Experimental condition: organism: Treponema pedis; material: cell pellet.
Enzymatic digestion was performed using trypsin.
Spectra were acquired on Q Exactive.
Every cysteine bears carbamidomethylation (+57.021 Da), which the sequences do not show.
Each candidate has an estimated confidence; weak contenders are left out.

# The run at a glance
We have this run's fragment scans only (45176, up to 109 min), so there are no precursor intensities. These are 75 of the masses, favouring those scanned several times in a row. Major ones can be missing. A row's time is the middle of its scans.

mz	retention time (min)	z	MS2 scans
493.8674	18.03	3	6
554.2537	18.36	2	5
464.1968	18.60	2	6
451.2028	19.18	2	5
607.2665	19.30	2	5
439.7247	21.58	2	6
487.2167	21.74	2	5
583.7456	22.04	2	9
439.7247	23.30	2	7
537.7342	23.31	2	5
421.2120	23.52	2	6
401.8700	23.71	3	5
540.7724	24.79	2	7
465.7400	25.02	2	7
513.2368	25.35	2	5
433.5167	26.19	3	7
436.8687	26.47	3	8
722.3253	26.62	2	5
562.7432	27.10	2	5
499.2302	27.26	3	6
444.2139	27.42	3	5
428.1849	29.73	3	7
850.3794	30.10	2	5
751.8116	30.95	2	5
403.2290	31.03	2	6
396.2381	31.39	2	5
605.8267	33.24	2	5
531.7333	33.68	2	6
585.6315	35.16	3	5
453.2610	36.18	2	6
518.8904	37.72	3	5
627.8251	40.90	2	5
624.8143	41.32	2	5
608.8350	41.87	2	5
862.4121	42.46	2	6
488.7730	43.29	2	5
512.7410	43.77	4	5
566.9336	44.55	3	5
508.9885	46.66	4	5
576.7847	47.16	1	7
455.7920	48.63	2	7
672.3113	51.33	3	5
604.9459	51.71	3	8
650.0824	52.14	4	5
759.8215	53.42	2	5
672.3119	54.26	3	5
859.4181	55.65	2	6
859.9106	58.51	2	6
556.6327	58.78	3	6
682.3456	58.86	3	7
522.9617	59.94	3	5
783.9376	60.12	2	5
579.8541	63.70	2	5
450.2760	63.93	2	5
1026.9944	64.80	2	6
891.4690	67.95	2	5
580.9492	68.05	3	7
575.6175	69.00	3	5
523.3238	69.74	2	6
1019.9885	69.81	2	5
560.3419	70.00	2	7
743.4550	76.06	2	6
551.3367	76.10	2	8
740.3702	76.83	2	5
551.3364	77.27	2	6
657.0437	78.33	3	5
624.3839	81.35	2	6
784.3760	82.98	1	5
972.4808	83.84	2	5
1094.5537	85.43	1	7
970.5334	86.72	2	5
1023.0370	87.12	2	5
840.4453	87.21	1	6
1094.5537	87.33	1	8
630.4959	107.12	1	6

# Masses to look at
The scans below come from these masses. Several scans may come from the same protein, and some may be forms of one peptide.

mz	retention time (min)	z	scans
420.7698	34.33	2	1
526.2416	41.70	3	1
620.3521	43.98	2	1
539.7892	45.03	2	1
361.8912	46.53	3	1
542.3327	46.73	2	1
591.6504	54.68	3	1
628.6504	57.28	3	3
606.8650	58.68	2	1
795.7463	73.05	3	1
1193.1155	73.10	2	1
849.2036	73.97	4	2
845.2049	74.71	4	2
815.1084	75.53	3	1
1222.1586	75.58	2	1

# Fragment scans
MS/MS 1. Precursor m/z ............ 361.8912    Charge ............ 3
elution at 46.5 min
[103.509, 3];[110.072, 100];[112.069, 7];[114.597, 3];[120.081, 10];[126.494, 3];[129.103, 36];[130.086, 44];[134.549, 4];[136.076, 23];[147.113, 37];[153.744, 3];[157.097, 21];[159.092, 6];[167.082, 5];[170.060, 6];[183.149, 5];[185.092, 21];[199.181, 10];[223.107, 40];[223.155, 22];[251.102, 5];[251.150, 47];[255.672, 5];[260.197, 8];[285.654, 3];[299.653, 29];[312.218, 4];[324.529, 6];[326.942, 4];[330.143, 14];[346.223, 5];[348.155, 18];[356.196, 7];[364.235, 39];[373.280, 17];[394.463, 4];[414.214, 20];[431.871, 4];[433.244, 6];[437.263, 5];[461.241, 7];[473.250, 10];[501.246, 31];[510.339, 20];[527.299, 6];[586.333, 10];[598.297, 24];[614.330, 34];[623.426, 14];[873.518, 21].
First choice: LPSYLHLIK
Confidence: 99%
Source protein: Redox-sensing transcriptional repressor Rex (rex, S6A4E3, Treponema pedis)
Ions assigned:
[103.509, 3] (?);[110.072, 100] (immonium H);[112.069, 7] (?);[114.597, 3] (?);[120.081, 10] (?);[126.494, 3] (?);[129.103, 36] (y(1)-H2O);[130.086, 44] (y(1)-NH3);[134.549, 4] (?);[136.076, 23] (immonium Y);[147.113, 37] (y(1));[153.744, 3] (?);[157.097, 21] (?);[159.092, 6] (?);[167.082, 5] (?);[170.060, 6] (?);[183.149, 5] (a(2));[185.092, 21] (?);[199.181, 10] (?);[223.107, 40] (?);[223.155, 22] (?);[251.102, 5] (?);[251.150, 47] (?);[255.672, 5] (y(4)^2+);[260.197, 8] (y(2));[285.654, 3] (?);[299.653, 29] (?);[312.218, 4] (y(5)^2+);[324.529, 6] (?);[326.942, 4] (?);[330.143, 14] (int PSY-H2O);[346.223, 5] (?);[348.155, 18] (int PSY);[356.196, 7] (b(6)^2+);[364.235, 39] (int LHL);[373.280, 17] (y(3));[394.463, 4] (?);[414.214, 20] (int YLH);[431.871, 4] (?);[433.244, 6] (a(4));[437.263, 5] (y(7)^2+);[461.241, 7] (b(4));[473.250, 10] (?);[501.246, 31] (int SYLH);[510.339, 20] (y(4));[527.299, 6] (int YLHL);[586.333, 10] (?);[598.297, 24] (int PSYLH);[614.330, 34] (?);[623.426, 14] (y(5));[873.518, 21] (y(7)).

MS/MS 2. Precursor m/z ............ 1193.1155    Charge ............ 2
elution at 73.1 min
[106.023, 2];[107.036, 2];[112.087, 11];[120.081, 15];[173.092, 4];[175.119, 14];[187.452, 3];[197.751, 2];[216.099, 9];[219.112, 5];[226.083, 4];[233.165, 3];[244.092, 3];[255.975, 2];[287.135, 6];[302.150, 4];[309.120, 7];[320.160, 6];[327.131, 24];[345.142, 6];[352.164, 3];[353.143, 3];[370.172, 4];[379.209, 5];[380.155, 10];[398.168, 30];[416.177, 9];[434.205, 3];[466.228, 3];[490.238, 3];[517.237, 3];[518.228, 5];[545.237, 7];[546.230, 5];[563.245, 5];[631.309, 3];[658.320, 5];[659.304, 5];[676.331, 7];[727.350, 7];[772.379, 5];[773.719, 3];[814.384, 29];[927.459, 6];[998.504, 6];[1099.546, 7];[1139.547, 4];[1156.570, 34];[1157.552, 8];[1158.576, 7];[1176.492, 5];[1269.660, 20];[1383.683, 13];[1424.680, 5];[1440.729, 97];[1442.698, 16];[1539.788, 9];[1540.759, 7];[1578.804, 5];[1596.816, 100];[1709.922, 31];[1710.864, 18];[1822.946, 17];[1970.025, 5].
First choice: ENTAFLIGVGNLGTALSGYQGFR
Confidence: 99%
Source protein: Redox-sensing transcriptional repressor Rex (rex, S6A4E3, Treponema pedis)
Ions assigned:
[106.023, 2] (?);[107.036, 2] (?);[112.087, 11] (immonium R-NH3);[120.081, 15] (immonium F);[173.092, 4] (int TA);[175.119, 14] (y(1));[187.452, 3] (?);[197.751, 2] (?);[216.099, 9] (a(2));[219.112, 5] (int AF);[226.083, 4] (b(2)-H2O);[233.165, 3] (?);[244.092, 3] (b(2));[255.975, 2] (?);[287.135, 6] (int NTA);[302.150, 4] (int TAF-H2O);[309.120, 7] (?);[320.160, 6] (int TAF);[327.131, 24] (b(3)-H2O);[345.142, 6] (b(3));[352.164, 3] (?);[353.143, 3] (?);[370.172, 4] (?);[379.209, 5] (y(3));[380.155, 10] (?);[398.168, 30] (b(4)-H2O);[416.177, 9] (b(4));[434.205, 3] (int NTAF);[466.228, 3] (?);[490.238, 3] (y(4)-NH3);[517.237, 3] (?);[518.228, 5] (?);[545.237, 7] (b(5)-H2O);[546.230, 5] (?);[563.245, 5] (b(5));[631.309, 3] (?);[658.320, 5] (b(6)-H2O);[659.304, 5] (b(6)-NH3);[676.331, 7] (b(6));[727.350, 7] (y(6));[772.379, 5] (b(7)-NH3);[773.719, 3] (?);[814.384, 29] (y(7));[927.459, 6] (y(8));[998.504, 6] (y(9));[1099.546, 7] (y(10));[1139.547, 4] (y(11)-NH3);[1156.570, 34] (y(11));[1157.552, 8] (?);[1158.576, 7] (?);[1176.492, 5] (?);[1269.660, 20] (y(12));[1383.683, 13] (y(13));[1424.680, 5] (?);[1440.729, 97] (y(14));[1442.698, 16] (?);[1539.788, 9] (y(15));[1540.759, 7] (?);[1578.804, 5] (y(16)-H2O);[1596.816, 100] (y(16));[1709.922, 31] (y(17));[1710.864, 18] (?);[1822.946, 17] (y(18));[1970.025, 5] (y(19)).

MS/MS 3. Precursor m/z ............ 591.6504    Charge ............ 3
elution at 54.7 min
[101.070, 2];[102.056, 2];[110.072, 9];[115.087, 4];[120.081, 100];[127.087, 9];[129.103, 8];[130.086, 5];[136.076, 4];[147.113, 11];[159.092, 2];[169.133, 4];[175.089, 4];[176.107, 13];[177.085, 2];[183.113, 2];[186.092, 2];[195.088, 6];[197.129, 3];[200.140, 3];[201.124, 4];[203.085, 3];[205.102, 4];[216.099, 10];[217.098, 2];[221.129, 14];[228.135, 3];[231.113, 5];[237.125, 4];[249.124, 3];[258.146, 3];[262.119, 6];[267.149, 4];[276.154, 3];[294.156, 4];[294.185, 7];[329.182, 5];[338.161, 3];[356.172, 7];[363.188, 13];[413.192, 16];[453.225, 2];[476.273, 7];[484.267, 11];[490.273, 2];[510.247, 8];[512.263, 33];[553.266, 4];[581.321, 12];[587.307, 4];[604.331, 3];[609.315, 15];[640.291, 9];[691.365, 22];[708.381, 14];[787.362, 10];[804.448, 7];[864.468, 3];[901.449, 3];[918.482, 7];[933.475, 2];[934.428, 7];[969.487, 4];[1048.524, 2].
First choice: AFHGVPVFNLSQLSEK
Confidence: 99%
Source protein: Redox-sensing transcriptional repressor Rex (rex, S6A4E3, Treponema pedis)
Ions assigned:
[101.070, 2] (immonium Q);[102.056, 2] (immonium E);[110.072, 9] (immonium H);[115.087, 4] (?);[120.081, 100] (immonium F);[127.087, 9] (?);[129.103, 8] (y(1)-H2O);[130.086, 5] (y(1)-NH3);[136.076, 4] (?);[147.113, 11] (y(1));[159.092, 2] (?);[169.133, 4] (int VP-CO);[175.089, 4] (?);[176.107, 13] (?);[177.085, 2] (?);[183.113, 2] (int LS-H2O);[186.092, 2] (?);[195.088, 6] (int HG);[197.129, 3] (int VP);[200.140, 3] (int NL-CO);[201.124, 4] (int LS);[203.085, 3] (?);[205.102, 4] (?);[216.099, 10] (int SQ);[217.098, 2] (?);[221.129, 14] (?);[228.135, 3] (int NL);[231.113, 5] (?);[237.125, 4] (?);[249.124, 3] (?);[258.146, 3] (y(2)-H2O);[262.119, 6] (int FN);[267.149, 4] (?);[276.154, 3] (y(2));[294.156, 4] (y(5)-NH3^2+);[294.185, 7] (?);[329.182, 5] (int LSQ);[338.161, 3] (b(3)-H2O);[356.172, 7] (b(3));[363.188, 13] (y(3));[413.192, 16] (b(4));[453.225, 2] (?);[476.273, 7] (y(4));[484.267, 11] (a(5));[490.273, 2] (?);[510.247, 8] (?);[512.263, 33] (b(5));[553.266, 4] (?);[581.321, 12] (a(6));[587.307, 4] (y(5)-NH3);[604.331, 3] (y(5));[609.315, 15] (b(6));[640.291, 9] (?);[691.365, 22] (y(6));[708.381, 14] (b(7));[787.362, 10] (?);[804.448, 7] (y(7));[864.468, 3] (?);[901.449, 3] (?);[918.482, 7] (y(8));[933.475, 2] (?);[934.428, 7] (?);[969.487, 4] (b(9));[1048.524, 2] (y(9)-NH3).
Looks chimeric with: FTFFSSGDFK, charge 2, m/z 591.78; its peaks: b(2) 249.124, y(5) 553.266, y(6) 640.291, y(7) 787.362, y(8) 934.428

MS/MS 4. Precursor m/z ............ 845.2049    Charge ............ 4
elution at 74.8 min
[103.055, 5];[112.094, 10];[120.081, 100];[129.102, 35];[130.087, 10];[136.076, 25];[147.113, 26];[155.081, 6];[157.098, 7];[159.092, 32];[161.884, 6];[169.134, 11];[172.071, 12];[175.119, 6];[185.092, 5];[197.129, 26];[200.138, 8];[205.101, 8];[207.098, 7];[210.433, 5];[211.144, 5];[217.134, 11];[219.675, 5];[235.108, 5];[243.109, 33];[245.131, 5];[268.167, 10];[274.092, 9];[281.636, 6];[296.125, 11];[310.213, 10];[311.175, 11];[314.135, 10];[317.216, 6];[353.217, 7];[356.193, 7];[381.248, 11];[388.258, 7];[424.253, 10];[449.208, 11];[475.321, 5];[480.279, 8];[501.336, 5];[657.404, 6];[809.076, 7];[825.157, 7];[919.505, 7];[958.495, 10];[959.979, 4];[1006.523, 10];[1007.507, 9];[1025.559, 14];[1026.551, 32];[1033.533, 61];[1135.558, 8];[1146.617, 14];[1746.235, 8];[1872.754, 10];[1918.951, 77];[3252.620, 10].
First choice: MTEYKPVIAILTVPSEYAQEAADKLVEAGIK
Confidence: 60%
Source protein: Redox-sensing transcriptional repressor Rex (rex, S6A4E3, Treponema pedis), if the peptide is right
Ions assigned:
[103.055, 5] (?);[112.094, 10] (?);[120.081, 100] (?);[129.102, 35] (y(1)-H2O);[130.087, 10] (y(1)-NH3);[136.076, 25] (immonium Y);[147.113, 26] (y(1));[155.081, 6] (?);[157.098, 7] (?);[159.092, 32] (?);[161.884, 6] (?);[169.134, 11] (?);[172.071, 12] (?);[175.119, 6] (?);[185.092, 5] (?);[197.129, 26] (?);[200.138, 8] (?);[205.101, 8] (a(2));[207.098, 7] (?);[210.433, 5] (?);[211.144, 5] (?);[217.134, 11] (?);[219.675, 5] (?);[235.108, 5] (?);[243.109, 33] (?);[245.131, 5] (?);[268.167, 10] (?);[274.092, 9] (?);[281.636, 6] (?);[296.125, 11] (int PSE-H2O);[310.213, 10] (int PVI);[311.175, 11] (?);[314.135, 10] (int PSE);[317.216, 6] (y(3));[353.217, 7] (?);[356.193, 7] (?);[381.248, 11] (int PVIA);[388.258, 7] (y(4));[424.253, 10] (?);[449.208, 11] (?);[475.321, 5] (?);[480.279, 8] (?);[501.336, 5] (?);[657.404, 6] (?);[809.076, 7] (?);[825.157, 7] (?);[919.505, 7] (?);[958.495, 10] (?);[959.979, 4] (y(18)^2+);[1006.523, 10] (?);[1007.507, 9] (?);[1025.559, 14] (?);[1026.551, 32] (?);[1033.533, 61] (b(9));[1135.558, 8] (?);[1146.617, 14] (b(10));[1746.235, 8] (?);[1872.754, 10] (?);[1918.951, 77] (y(18));[3252.620, 10] (?).

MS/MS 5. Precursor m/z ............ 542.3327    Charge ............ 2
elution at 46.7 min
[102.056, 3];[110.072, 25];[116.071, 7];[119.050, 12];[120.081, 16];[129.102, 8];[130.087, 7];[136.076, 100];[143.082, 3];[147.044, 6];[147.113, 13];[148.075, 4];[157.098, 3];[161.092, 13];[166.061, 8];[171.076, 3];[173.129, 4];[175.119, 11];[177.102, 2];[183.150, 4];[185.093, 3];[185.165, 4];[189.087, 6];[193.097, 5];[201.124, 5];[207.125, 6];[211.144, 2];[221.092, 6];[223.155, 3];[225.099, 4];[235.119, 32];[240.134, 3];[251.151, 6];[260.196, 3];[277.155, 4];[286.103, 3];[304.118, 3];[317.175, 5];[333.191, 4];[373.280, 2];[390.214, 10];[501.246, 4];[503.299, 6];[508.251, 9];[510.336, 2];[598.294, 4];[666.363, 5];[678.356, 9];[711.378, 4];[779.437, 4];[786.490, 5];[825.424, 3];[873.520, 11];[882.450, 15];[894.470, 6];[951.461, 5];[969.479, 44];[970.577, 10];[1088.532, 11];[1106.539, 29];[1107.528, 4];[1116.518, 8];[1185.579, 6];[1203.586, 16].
Same neutral mass as scan 1, in a different charge state and at about the same time. The peaks in common include that scan's y(1), y(2), y(3), y(4) and y(7).
First choice: LPSYLHLIK
Confidence: 99%
Source protein: Redox-sensing transcriptional repressor Rex (rex, S6A4E3, Treponema pedis)
Ions assigned:
[102.056, 3] (?);[110.072, 25] (immonium H);[116.071, 7] (?);[119.050, 12] (?);[120.081, 16] (?);[129.102, 8] (y(1)-H2O);[130.087, 7] (y(1)-NH3);[136.076, 100] (immonium Y);[143.082, 3] (?);[147.044, 6] (?);[147.113, 13] (y(1));[148.075, 4] (?);[157.098, 3] (?);[161.092, 13] (?);[166.061, 8] (?);[171.076, 3] (?);[173.129, 4] (?);[175.119, 11] (?);[177.102, 2] (?);[183.150, 4] (a(2));[185.093, 3] (?);[185.165, 4] (?);[189.087, 6] (?);[193.097, 5] (?);[201.124, 5] (?);[207.125, 6] (?);[211.144, 2] (b(2));[221.092, 6] (?);[223.155, 3] (?);[225.099, 4] (?);[235.119, 32] (?);[240.134, 3] (?);[251.151, 6] (?);[260.196, 3] (y(2));[277.155, 4] (?);[286.103, 3] (?);[304.118, 3] (?);[317.175, 5] (?);[333.191, 4] (?);[373.280, 2] (y(3));[390.214, 10] (?);[501.246, 4] (int SYLH);[503.299, 6] (?);[508.251, 9] (?);[510.336, 2] (y(4));[598.294, 4] (int PSYLH);[666.363, 5] (?);[678.356, 9] (?);[711.378, 4] (b(6));[779.437, 4] (?);[786.490, 5] (y(6));[825.424, 3] (?);[873.520, 11] (y(7));[882.450, 15] (?);[894.470, 6] (?);[951.461, 5] (?);[969.479, 44] (?);[970.577, 10] (y(8));[1088.532, 11] (?);[1106.539, 29] (?);[1107.528, 4] (?);[1116.518, 8] (?);[1185.579, 6] (?);[1203.586, 16] (?).
Looks chimeric with: TSDLYLGWK, charge 2, m/z 541.78; its peaks: b(2) 189.087, y(2) 333.191, y(3) 390.214, y(4) 503.299, y(5) 666.363, y(7) 894.470

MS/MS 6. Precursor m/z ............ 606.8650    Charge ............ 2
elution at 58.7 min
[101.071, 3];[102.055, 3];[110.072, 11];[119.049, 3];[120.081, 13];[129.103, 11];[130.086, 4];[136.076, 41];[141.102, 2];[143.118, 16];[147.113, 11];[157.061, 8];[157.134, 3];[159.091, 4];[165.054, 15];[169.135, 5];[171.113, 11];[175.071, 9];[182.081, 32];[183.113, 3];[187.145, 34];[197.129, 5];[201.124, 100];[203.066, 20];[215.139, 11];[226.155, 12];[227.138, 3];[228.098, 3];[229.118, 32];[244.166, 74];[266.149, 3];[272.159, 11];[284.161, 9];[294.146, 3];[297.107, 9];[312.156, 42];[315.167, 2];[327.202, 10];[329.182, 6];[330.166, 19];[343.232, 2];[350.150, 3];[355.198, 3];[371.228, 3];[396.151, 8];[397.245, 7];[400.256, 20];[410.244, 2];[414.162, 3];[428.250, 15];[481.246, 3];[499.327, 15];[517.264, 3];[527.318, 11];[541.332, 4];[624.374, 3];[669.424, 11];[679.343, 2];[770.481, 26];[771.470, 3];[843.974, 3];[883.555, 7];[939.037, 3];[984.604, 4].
First choice: DLTITGIVGVPK
Confidence: 99%
Source protein: Redox-sensing transcriptional repressor Rex (rex, S6A4E3, Treponema pedis)
Ions assigned:
[101.071, 3] (?);[102.055, 3] (?);[110.072, 11] (?);[119.049, 3] (?);[120.081, 13] (?);[129.103, 11] (y(1)-H2O);[130.086, 4] (y(1)-NH3);[136.076, 41] (?);[141.102, 2] (?);[143.118, 16] (int GI-CO);[147.113, 11] (y(1));[157.061, 8] (?);[157.134, 3] (?);[159.091, 4] (?);[165.054, 15] (?);[169.135, 5] (int VP-CO);[171.113, 11] (int GI);[175.071, 9] (?);[182.081, 32] (?);[183.113, 3] (?);[187.145, 34] (int LT-CO);[197.129, 5] (int VP);[201.124, 100] (a(2));[203.066, 20] (?);[215.139, 11] (int LT);[226.155, 12] (y(2)-H2O);[227.138, 3] (y(2)-NH3);[228.098, 3] (?);[229.118, 32] (b(2));[244.166, 74] (y(2));[266.149, 3] (?);[272.159, 11] (int ITG);[284.161, 9] (?);[294.146, 3] (?);[297.107, 9] (?);[312.156, 42] (b(3)-H2O);[315.167, 2] (?);[327.202, 10] (int GIVG);[329.182, 6] (?);[330.166, 19] (b(3));[343.232, 2] (y(3));[350.150, 3] (?);[355.198, 3] (?);[371.228, 3] (int TGIV);[396.151, 8] (?);[397.245, 7] (?);[400.256, 20] (y(4));[410.244, 2] (?);[414.162, 3] (?);[428.250, 15] (?);[481.246, 3] (?);[499.327, 15] (y(5));[517.264, 3] (?);[527.318, 11] (?);[541.332, 4] (?);[624.374, 3] (?);[669.424, 11] (y(7));[679.343, 2] (?);[770.481, 26] (y(8));[771.470, 3] (?);[843.974, 3] (?);[883.555, 7] (y(9));[939.037, 3] (?);[984.604, 4] (y(10)).

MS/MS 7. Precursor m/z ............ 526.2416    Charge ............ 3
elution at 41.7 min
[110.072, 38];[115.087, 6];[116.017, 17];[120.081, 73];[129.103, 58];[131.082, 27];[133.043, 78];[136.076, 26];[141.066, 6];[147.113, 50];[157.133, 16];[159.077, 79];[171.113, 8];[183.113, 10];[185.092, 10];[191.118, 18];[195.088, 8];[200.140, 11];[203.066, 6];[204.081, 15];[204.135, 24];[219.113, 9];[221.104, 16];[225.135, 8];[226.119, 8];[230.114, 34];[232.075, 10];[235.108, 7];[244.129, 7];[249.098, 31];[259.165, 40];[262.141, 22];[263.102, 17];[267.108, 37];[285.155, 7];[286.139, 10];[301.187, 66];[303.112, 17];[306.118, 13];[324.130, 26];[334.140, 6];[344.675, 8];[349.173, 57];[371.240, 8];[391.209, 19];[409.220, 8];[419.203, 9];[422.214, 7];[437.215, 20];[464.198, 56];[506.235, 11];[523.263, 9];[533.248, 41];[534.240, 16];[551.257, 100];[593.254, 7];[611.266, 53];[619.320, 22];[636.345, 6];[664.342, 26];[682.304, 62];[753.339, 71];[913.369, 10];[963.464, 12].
First choice: EHGLNICAAFDSDK
Confidence: 99%
Source protein: Redox-sensing transcriptional repressor Rex (rex, S6A4E3, Treponema pedis)
Ions assigned:
[110.072, 38] (immonium H);[115.087, 6] (?);[116.017, 17] (?);[120.081, 73] (immonium F);[129.103, 58] (y(1)-H2O);[131.082, 27] (?);[133.043, 78] (immonium C(cam));[136.076, 26] (?);[141.066, 6] (?);[147.113, 50] (y(1));[157.133, 16] (?);[159.077, 79] (?);[171.113, 8] (int GL);[183.113, 10] (?);[185.092, 10] (?);[191.118, 18] (?);[195.088, 8] (int HG);[200.140, 11] (?);[203.066, 6] (int DS);[204.081, 15] (int CA-CO);[204.135, 24] (?);[219.113, 9] (b(4)^2+);[221.104, 16] (?);[225.135, 8] (?);[226.119, 8] (?);[230.114, 34] (?);[232.075, 10] (int CA);[235.108, 7] (int FD-CO);[244.129, 7] (y(2)-H2O);[249.098, 31] (b(2)-H2O);[259.165, 40] (?);[262.141, 22] (y(2));[263.102, 17] (int FD);[267.108, 37] (b(2));[285.155, 7] (int GLN);[286.139, 10] (?);[301.187, 66] (?);[303.112, 17] (int CAA);[306.118, 13] (b(3)-H2O);[324.130, 26] (b(3));[334.140, 6] (int AFD);[344.675, 8] (?);[349.173, 57] (y(3));[371.240, 8] (?);[391.209, 19] (?);[409.220, 8] (a(4));[419.203, 9] (b(4)-H2O);[422.214, 7] (int HGLN);[437.215, 20] (b(4));[464.198, 56] (y(4));[506.235, 11] (?);[523.263, 9] (a(5));[533.248, 41] (b(5)-H2O);[534.240, 16] (?);[551.257, 100] (b(5));[593.254, 7] (y(5)-H2O);[611.266, 53] (y(5));[619.320, 22] (?);[636.345, 6] (a(6));[664.342, 26] (b(6));[682.304, 62] (y(6));[753.339, 71] (y(7));[913.369, 10] (y(8));[963.464, 12] (?).

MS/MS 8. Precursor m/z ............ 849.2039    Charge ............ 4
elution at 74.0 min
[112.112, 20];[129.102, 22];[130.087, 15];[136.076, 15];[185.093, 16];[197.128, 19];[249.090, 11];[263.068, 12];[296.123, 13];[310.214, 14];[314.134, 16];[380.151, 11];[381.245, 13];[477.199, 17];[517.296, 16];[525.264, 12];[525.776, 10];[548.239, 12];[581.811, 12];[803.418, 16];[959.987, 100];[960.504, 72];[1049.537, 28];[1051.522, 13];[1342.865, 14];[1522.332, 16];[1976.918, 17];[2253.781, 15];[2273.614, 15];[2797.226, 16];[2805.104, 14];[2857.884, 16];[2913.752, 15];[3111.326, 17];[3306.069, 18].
First choice: M(+15.99)TEYKPVIAILTVPSEYAQEAADKLVEAGIK
Confidence: 60%
Source protein: Redox-sensing transcriptional repressor Rex (rex, S6A4E3, Treponema pedis), if the peptide is right
Ions assigned:
[112.112, 20] (?);[129.102, 22] (y(1)-H2O);[130.087, 15] (y(1)-NH3);[136.076, 15] (immonium Y);[185.093, 16] (b(2)-CH4SO);[197.128, 19] (int PV);[249.090, 11] (b(2));[263.068, 12] (?);[296.123, 13] (?);[310.214, 14] (int PVI);[314.134, 16] (b(3)-CH4SO);[380.151, 11] (?);[381.245, 13] (int PVIA);[477.199, 17] (b(4)-CH4SO);[517.296, 16] (y(5));[525.264, 12] (b(9)^2+);[525.776, 10] (?);[548.239, 12] (?);[581.811, 12] (b(10)^2+);[803.418, 16] (y(15)^2+);[959.987, 100] (y(18)^2+);[960.504, 72] (?);[1049.537, 28] (b(9));[1051.522, 13] (y(20)-NH3^2+);[1342.865, 14] (?);[1522.332, 16] (?);[1976.918, 17] (?);[2253.781, 15] (?);[2273.614, 15] (?);[2797.226, 16] (?);[2805.104, 14] (?);[2857.884, 16] (?);[2913.752, 15] (?);[3111.326, 17] (?);[3306.069, 18] (?).

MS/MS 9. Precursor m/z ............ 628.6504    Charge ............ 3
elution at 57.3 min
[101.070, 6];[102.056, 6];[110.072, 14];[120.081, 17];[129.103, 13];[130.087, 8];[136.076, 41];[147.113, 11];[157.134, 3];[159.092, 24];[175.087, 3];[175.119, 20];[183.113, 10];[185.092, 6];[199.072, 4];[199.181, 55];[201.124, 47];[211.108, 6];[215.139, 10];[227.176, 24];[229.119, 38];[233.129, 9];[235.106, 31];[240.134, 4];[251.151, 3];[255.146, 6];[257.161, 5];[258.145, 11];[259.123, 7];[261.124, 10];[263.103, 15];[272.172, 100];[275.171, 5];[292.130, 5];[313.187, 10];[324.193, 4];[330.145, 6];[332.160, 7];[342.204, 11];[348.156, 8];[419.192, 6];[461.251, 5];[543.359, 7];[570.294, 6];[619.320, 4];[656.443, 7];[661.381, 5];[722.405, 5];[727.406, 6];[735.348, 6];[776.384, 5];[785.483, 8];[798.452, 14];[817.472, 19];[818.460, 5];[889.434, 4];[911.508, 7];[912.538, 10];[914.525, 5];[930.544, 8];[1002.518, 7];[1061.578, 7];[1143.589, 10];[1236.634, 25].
First choice: EDLSSGYAMLGVMINKR
Confidence: 75%
Source protein: Redox-sensing transcriptional repressor Rex (rex, S6A4E3, Treponema pedis), if the peptide is right
Ions assigned:
[101.070, 6] (?);[102.056, 6] (a(1));[110.072, 14] (?);[120.081, 17] (?);[129.103, 13] (?);[130.087, 8] (?);[136.076, 41] (immonium Y);[147.113, 11] (?);[157.134, 3] (?);[159.092, 24] (?);[175.087, 3] (?);[175.119, 20] (y(1));[183.113, 10] (?);[185.092, 6] (?);[199.072, 4] (?);[199.181, 55] (?);[201.124, 47] (?);[211.108, 6] (?);[215.139, 10] (?);[227.176, 24] (?);[229.119, 38] (?);[233.129, 9] (?);[235.106, 31] (?);[240.134, 4] (?);[251.151, 3] (?);[255.146, 6] (?);[257.161, 5] (y(4)-NH3^2+);[258.145, 11] (?);[259.123, 7] (?);[261.124, 10] (?);[263.103, 15] (?);[272.172, 100] (?);[275.171, 5] (?);[292.130, 5] (?);[313.187, 10] (?);[324.193, 4] (?);[330.145, 6] (?);[332.160, 7] (?);[342.204, 11] (?);[348.156, 8] (?);[419.192, 6] (?);[461.251, 5] (?);[543.359, 7] (?);[570.294, 6] (?);[619.320, 4] (?);[656.443, 7] (?);[661.381, 5] (y(5));[722.405, 5] (?);[727.406, 6] (?);[735.348, 6] (?);[776.384, 5] (?);[785.483, 8] (?);[798.452, 14] (?);[817.472, 19] (y(7));[818.460, 5] (?);[889.434, 4] (?);[911.508, 7] (?);[912.538, 10] (?);[914.525, 5] (?);[930.544, 8] (y(8));[1002.518, 7] (?);[1061.578, 7] (y(9));[1143.589, 10] (?);[1236.634, 25] (?).
Looks chimeric with: IDNEELAALLR, charge 2, m/z 628.85; its peaks: b(2) 229.119, y(5) 543.359, y(6) 656.443, y(7) 785.483, y(8) 914.525

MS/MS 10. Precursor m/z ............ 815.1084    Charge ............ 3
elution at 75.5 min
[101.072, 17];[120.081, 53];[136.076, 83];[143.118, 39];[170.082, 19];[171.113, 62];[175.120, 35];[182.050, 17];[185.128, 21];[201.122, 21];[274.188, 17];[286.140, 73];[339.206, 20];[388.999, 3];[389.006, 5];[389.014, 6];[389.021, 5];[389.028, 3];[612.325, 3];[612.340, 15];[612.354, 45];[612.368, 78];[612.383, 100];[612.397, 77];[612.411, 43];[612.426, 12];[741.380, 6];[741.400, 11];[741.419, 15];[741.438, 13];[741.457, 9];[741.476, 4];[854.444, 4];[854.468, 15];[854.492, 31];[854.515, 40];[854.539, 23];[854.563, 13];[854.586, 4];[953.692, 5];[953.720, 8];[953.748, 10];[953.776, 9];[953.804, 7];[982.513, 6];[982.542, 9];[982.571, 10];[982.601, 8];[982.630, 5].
First choice: GLDYISGTVIAEELQLEPIQVR
Confidence: 90%
Source protein: Redox-sensing transcriptional repressor Rex (rex, S6A4E3, Treponema pedis)
Ions assigned:
[101.072, 17] (immonium Q);[120.081, 53] (?);[136.076, 83] (immonium Y);[143.118, 39] (a(2));[170.082, 19] (?);[171.113, 62] (b(2));[175.120, 35] (y(1));[182.050, 17] (?);[185.128, 21] (int IA);[201.122, 21] (int IS);[274.188, 17] (y(2));[286.140, 73] (b(3));[339.206, 20] (int PIQ);[388.999, 3] (?);[389.006, 5] (?);[389.014, 6] (?);[389.021, 5] (?);[389.028, 3] (?);[612.325, 3] (?);[612.340, 15] (?);[612.354, 45] (?);[612.368, 78] (?);[612.383, 100] (y(5));[612.397, 77] (?);[612.411, 43] (?);[612.426, 12] (?);[741.380, 6] (?);[741.400, 11] (?);[741.419, 15] (y(6));[741.438, 13] (?);[741.457, 9] (?);[741.476, 4] (?);[854.444, 4] (?);[854.468, 15] (?);[854.492, 31] (?);[854.515, 40] (y(7));[854.539, 23] (?);[854.563, 13] (?);[854.586, 4] (?);[953.692, 5] (?);[953.720, 8] (?);[953.748, 10] (?);[953.776, 9] (?);[953.804, 7] (?);[982.513, 6] (?);[982.542, 9] (?);[982.571, 10] (y(8));[982.601, 8] (?);[982.630, 5] (?).

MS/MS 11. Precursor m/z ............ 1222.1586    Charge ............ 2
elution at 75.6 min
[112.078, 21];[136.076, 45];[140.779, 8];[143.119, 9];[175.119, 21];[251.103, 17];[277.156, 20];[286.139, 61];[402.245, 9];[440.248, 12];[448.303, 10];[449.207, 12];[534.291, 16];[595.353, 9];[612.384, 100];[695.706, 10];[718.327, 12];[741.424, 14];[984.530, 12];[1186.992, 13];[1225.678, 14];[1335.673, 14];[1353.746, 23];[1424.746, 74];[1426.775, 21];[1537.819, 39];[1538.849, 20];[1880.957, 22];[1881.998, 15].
The same neutral mass as scan 10, in a different charge state and at about the same time. Recurring here: that scan's b(3), y(1), y(5) and y(6).
First choice: GLDYISGTVIAEELQLEPIQVR
Confidence: 90%
Source protein: Redox-sensing transcriptional repressor Rex (rex, S6A4E3, Treponema pedis)
Ions assigned:
[112.078, 21] (?);[136.076, 45] (immonium Y);[140.779, 8] (?);[143.119, 9] (a(2));[175.119, 21] (y(1));[251.103, 17] (?);[277.156, 20] (int YI);[286.139, 61] (b(3));[402.245, 9] (y(3));[440.248, 12] (?);[448.303, 10] (?);[449.207, 12] (b(4));[534.291, 16] (?);[595.353, 9] (y(5)-NH3);[612.384, 100] (y(5));[695.706, 10] (?);[718.327, 12] (?);[741.424, 14] (y(6));[984.530, 12] (?);[1186.992, 13] (?);[1225.678, 14] (?);[1335.673, 14] (?);[1353.746, 23] (y(11));[1424.746, 74] (y(12));[1426.775, 21] (?);[1537.819, 39] (?);[1538.849, 20] (?);[1880.957, 22] (?);[1881.998, 15] (y(17)).

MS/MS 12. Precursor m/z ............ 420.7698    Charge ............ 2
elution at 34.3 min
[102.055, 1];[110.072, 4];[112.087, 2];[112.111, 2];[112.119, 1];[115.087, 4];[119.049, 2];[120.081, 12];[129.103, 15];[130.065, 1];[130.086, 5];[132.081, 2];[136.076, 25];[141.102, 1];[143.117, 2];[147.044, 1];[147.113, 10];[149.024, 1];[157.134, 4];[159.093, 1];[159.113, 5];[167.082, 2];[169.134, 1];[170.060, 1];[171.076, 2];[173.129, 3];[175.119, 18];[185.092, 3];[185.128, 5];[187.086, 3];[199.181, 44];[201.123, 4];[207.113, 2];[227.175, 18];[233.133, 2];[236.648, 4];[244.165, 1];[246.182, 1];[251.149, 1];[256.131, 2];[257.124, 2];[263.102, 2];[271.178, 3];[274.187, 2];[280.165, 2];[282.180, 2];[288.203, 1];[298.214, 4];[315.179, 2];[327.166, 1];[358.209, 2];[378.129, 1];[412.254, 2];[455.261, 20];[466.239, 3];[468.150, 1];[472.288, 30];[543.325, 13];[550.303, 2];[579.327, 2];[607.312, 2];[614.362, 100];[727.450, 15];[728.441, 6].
First choice: ILAAPSIR
Confidence: 99%
Source protein: Redox-sensing transcriptional repressor Rex (rex, S6A4E3, Treponema pedis)
Ions assigned:
[102.055, 1] (?);[110.072, 4] (?);[112.087, 2] (immonium R-NH3);[112.111, 2] (?);[112.119, 1] (?);[115.087, 4] (?);[119.049, 2] (?);[120.081, 12] (?);[129.103, 15] (?);[130.065, 1] (?);[130.086, 5] (?);[132.081, 2] (?);[136.076, 25] (?);[141.102, 1] (?);[143.117, 2] (?);[147.044, 1] (?);[147.113, 10] (?);[149.024, 1] (?);[157.134, 4] (int LA-CO);[159.093, 1] (?);[159.113, 5] (?);[167.082, 2] (int PS-H2O);[169.134, 1] (?);[170.060, 1] (?);[171.076, 2] (?);[173.129, 3] (int SI-CO);[175.119, 18] (y(1));[185.092, 3] (int PS);[185.128, 5] (int LA);[187.086, 3] (?);[199.181, 44] (a(2));[201.123, 4] (int SI);[207.113, 2] (?);[227.175, 18] (b(2));[233.133, 2] (?);[236.648, 4] (y(4)^2+);[244.165, 1] (?);[246.182, 1] (?);[251.149, 1] (?);[256.131, 2] (int APS);[257.124, 2] (?);[263.102, 2] (?);[271.178, 3] (y(2)-NH3);[274.187, 2] (?);[280.165, 2] (?);[282.180, 2] (?);[288.203, 1] (y(2));[298.214, 4] (b(3));[315.179, 2] (?);[327.166, 1] (int AAPS);[358.209, 2] (y(3)-NH3);[378.129, 1] (?);[412.254, 2] (prec-NH3^2+);[455.261, 20] (y(4)-NH3);[466.239, 3] (?);[468.150, 1] (?);[472.288, 30] (y(4));[543.325, 13] (y(5));[550.303, 2] (?);[579.327, 2] (?);[607.312, 2] (?);[614.362, 100] (y(6));[727.450, 15] (y(7));[728.441, 6] (?).

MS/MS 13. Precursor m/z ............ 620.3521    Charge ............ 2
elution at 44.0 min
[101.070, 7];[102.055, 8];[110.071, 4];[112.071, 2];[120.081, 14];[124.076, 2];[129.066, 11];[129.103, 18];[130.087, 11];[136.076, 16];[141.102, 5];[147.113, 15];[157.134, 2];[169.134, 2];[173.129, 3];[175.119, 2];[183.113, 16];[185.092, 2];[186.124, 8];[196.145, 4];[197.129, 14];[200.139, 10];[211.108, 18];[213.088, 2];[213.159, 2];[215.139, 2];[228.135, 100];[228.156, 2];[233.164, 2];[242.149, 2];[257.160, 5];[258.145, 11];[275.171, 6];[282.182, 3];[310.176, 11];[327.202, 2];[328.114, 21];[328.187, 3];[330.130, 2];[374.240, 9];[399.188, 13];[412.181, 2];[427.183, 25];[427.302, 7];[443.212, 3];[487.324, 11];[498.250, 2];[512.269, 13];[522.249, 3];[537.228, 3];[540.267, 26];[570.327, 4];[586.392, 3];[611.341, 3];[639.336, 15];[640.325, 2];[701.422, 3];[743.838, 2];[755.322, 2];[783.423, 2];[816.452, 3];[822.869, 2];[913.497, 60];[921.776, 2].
First choice: INVPDDVLVQK
Confidence: 99%
Source protein: Redox-sensing transcriptional repressor Rex (rex, S6A4E3, Treponema pedis)
Ions assigned:
[101.070, 7] (immonium Q);[102.055, 8] (?);[110.071, 4] (?);[112.071, 2] (?);[120.081, 14] (?);[124.076, 2] (?);[129.066, 11] (?);[129.103, 18] (y(1)-H2O);[130.087, 11] (y(1)-NH3);[136.076, 16] (?);[141.102, 5] (?);[147.113, 15] (y(1));[157.134, 2] (?);[169.134, 2] (int VP-CO);[173.129, 3] (?);[175.119, 2] (?);[183.113, 16] (?);[185.092, 2] (int PD-CO);[186.124, 8] (?);[196.145, 4] (?);[197.129, 14] (int VP);[200.139, 10] (a(2));[211.108, 18] (b(2)-NH3);[213.088, 2] (int PD);[213.159, 2] (int VL);[215.139, 2] (?);[228.135, 100] (b(2));[228.156, 2] (?);[233.164, 2] (?);[242.149, 2] (?);[257.160, 5] (y(2)-H2O);[258.145, 11] (y(2)-NH3);[275.171, 6] (y(2));[282.182, 3] (?);[310.176, 11] (b(3)-NH3);[327.202, 2] (b(3));[328.114, 21] (int PDD);[328.187, 3] (int DVL);[330.130, 2] (int DDV);[374.240, 9] (y(3));[399.188, 13] (?);[412.181, 2] (?);[427.183, 25] (int VPDD);[427.302, 7] (?);[443.212, 3] (int DDVL);[487.324, 11] (y(4));[498.250, 2] (?);[512.269, 13] (?);[522.249, 3] (?);[537.228, 3] (?);[540.267, 26] (int PDDVL);[570.327, 4] (?);[586.392, 3] (y(5));[611.341, 3] (prec-H2O^2+);[639.336, 15] (int PDDVLV);[640.325, 2] (?);[701.422, 3] (y(6));[743.838, 2] (?);[755.322, 2] (?);[783.423, 2] (?);[816.452, 3] (y(7));[822.869, 2] (?);[913.497, 60] (y(8));[921.776, 2] (?).

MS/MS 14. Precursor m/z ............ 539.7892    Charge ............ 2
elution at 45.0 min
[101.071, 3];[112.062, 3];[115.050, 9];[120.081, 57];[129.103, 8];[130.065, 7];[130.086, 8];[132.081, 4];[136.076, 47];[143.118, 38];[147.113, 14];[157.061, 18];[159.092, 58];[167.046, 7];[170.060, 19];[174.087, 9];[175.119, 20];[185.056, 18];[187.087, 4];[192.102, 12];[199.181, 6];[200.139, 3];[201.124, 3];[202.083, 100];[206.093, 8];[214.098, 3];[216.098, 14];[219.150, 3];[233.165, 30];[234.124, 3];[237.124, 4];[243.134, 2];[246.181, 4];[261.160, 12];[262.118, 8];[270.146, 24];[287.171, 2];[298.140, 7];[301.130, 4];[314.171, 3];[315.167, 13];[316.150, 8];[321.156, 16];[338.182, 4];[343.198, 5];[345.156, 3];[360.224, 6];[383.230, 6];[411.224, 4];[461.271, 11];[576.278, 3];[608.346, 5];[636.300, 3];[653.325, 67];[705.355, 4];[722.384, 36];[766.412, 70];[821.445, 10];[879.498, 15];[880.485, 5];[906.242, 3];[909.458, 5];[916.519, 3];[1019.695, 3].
First choice: AVWNFTNVK
Confidence: 98%
Source protein: Redox-sensing transcriptional repressor Rex (rex, S6A4E3, Treponema pedis)
Ions assigned:
[101.071, 3] (?);[112.062, 3] (?);[115.050, 9] (?);[120.081, 57] (immonium F);[129.103, 8] (y(1)-H2O);[130.065, 7] (?);[130.086, 8] (y(1)-NH3);[132.081, 4] (?);[136.076, 47] (?);[143.118, 38] (a(2));[147.113, 14] (y(1));[157.061, 18] (?);[159.092, 58] (immonium W);[167.046, 7] (?);[170.060, 19] (?);[174.087, 9] (?);[175.119, 20] (?);[185.056, 18] (?);[187.087, 4] (?);[192.102, 12] (?);[199.181, 6] (?);[200.139, 3] (?);[201.124, 3] (?);[202.083, 100] (?);[206.093, 8] (?);[214.098, 3] (?);[216.098, 14] (?);[219.150, 3] (?);[233.165, 30] (?);[234.124, 3] (?);[237.124, 4] (?);[243.134, 2] (?);[246.181, 4] (y(2));[261.160, 12] (?);[262.118, 8] (?);[270.146, 24] (?);[287.171, 2] (?);[298.140, 7] (?);[301.130, 4] (?);[314.171, 3] (?);[315.167, 13] (int TNV);[316.150, 8] (?);[321.156, 16] (?);[338.182, 4] (?);[343.198, 5] (y(3)-NH3);[345.156, 3] (?);[360.224, 6] (y(3));[383.230, 6] (?);[411.224, 4] (?);[461.271, 11] (y(4));[576.278, 3] (?);[608.346, 5] (y(5));[636.300, 3] (?);[653.325, 67] (?);[705.355, 4] (y(6)-NH3);[722.384, 36] (y(6));[766.412, 70] (?);[821.445, 10] (?);[879.498, 15] (?);[880.485, 5] (?);[906.242, 3] (?);[909.458, 5] (?);[916.519, 3] (?);[1019.695, 3] (?).

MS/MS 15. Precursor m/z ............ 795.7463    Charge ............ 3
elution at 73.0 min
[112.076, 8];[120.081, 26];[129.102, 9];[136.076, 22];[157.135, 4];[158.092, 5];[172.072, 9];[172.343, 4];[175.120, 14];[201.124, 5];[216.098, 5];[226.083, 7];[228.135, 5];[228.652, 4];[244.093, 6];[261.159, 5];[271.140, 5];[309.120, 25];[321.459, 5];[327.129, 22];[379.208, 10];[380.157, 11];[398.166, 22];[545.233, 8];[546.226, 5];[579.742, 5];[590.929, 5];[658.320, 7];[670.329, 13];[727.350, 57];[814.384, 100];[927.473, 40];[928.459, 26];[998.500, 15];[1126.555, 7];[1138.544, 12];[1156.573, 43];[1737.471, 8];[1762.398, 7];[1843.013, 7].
Same neutral mass as scan 2, at another charge and at about the same time. The peaks in common include that scan's b(2), y(1), y(3), y(6), y(7), y(8), y(9) and y(11).
First choice: ENTAFLIGVGNLGTALSGYQGFR
Confidence: 90%
Source protein: Redox-sensing transcriptional repressor Rex (rex, S6A4E3, Treponema pedis)
Ions assigned:
[112.076, 8] (?);[120.081, 26] (immonium F);[129.102, 9] (?);[136.076, 22] (immonium Y);[157.135, 4] (?);[158.092, 5] (y(1)-NH3);[172.072, 9] (int GN);[172.343, 4] (?);[175.120, 14] (y(1));[201.124, 5] (int LS);[216.098, 5] (a(2));[226.083, 7] (b(2)-H2O);[228.135, 5] (int NL);[228.652, 4] (?);[244.093, 6] (b(2));[261.159, 5] (int FL);[271.140, 5] (int VGN);[309.120, 25] (?);[321.459, 5] (?);[327.129, 22] (b(3)-H2O);[379.208, 10] (y(3));[380.157, 11] (?);[398.166, 22] (b(4)-H2O);[545.233, 8] (b(5)-H2O);[546.226, 5] (b(5)-NH3);[579.742, 5] (?);[590.929, 5] (?);[658.320, 7] (b(6)-H2O);[670.329, 13] (y(5));[727.350, 57] (y(6));[814.384, 100] (y(7));[927.473, 40] (y(8));[928.459, 26] (?);[998.500, 15] (y(9));[1126.555, 7] (?);[1138.544, 12] (?);[1156.573, 43] (y(11));[1737.471, 8] (?);[1762.398, 7] (?);[1843.013, 7] (?).

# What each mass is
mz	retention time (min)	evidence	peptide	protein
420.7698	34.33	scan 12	ILAAPSIR	rex
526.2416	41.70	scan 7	EHGLNICAAFDSDK	rex
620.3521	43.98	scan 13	INVPDDVLVQK	rex
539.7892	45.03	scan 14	AVWNFTNVK	rex
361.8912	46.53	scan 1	LPSYLHLIK	rex
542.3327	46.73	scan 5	LPSYLHLIK	rex
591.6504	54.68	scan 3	AFHGVPVFNLSQLSEK	rex
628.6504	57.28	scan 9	EDLSSGYAMLGVMINKR (uncertain)	rex, if the peptide is right
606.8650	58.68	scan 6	DLTITGIVGVPK	rex
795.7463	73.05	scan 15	ENTAFLIGVGNLGTALSGYQGFR	rex
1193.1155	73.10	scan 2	ENTAFLIGVGNLGTALSGYQGFR	rex
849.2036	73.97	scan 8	M(+15.99)TEYKPVIAILTVPSEYAQEAADKLVEAGIK (uncertain)	rex, if the peptide is right
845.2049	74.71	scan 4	MTEYKPVIAILTVPSEYAQEAADKLVEAGIK (uncertain)	rex, if the peptide is right
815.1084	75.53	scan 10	GLDYISGTVIAEELQLEPIQVR	rex
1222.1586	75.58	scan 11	GLDYISGTVIAEELQLEPIQVR	rex

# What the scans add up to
- Scans 1, 2, 3, 5, 6, 7, 10, 11, 12, 13, 14 and 15: 9 peptides of Redox-sensing transcriptional repressor Rex (rex, S6A4E3, Treponema pedis). These scans cover residues 6-13, 15-23, 29-50, 52-63, 84-120, 126-141 and 173-192 of its 214 residues. Scans 4, 8 and 9 may belong here too.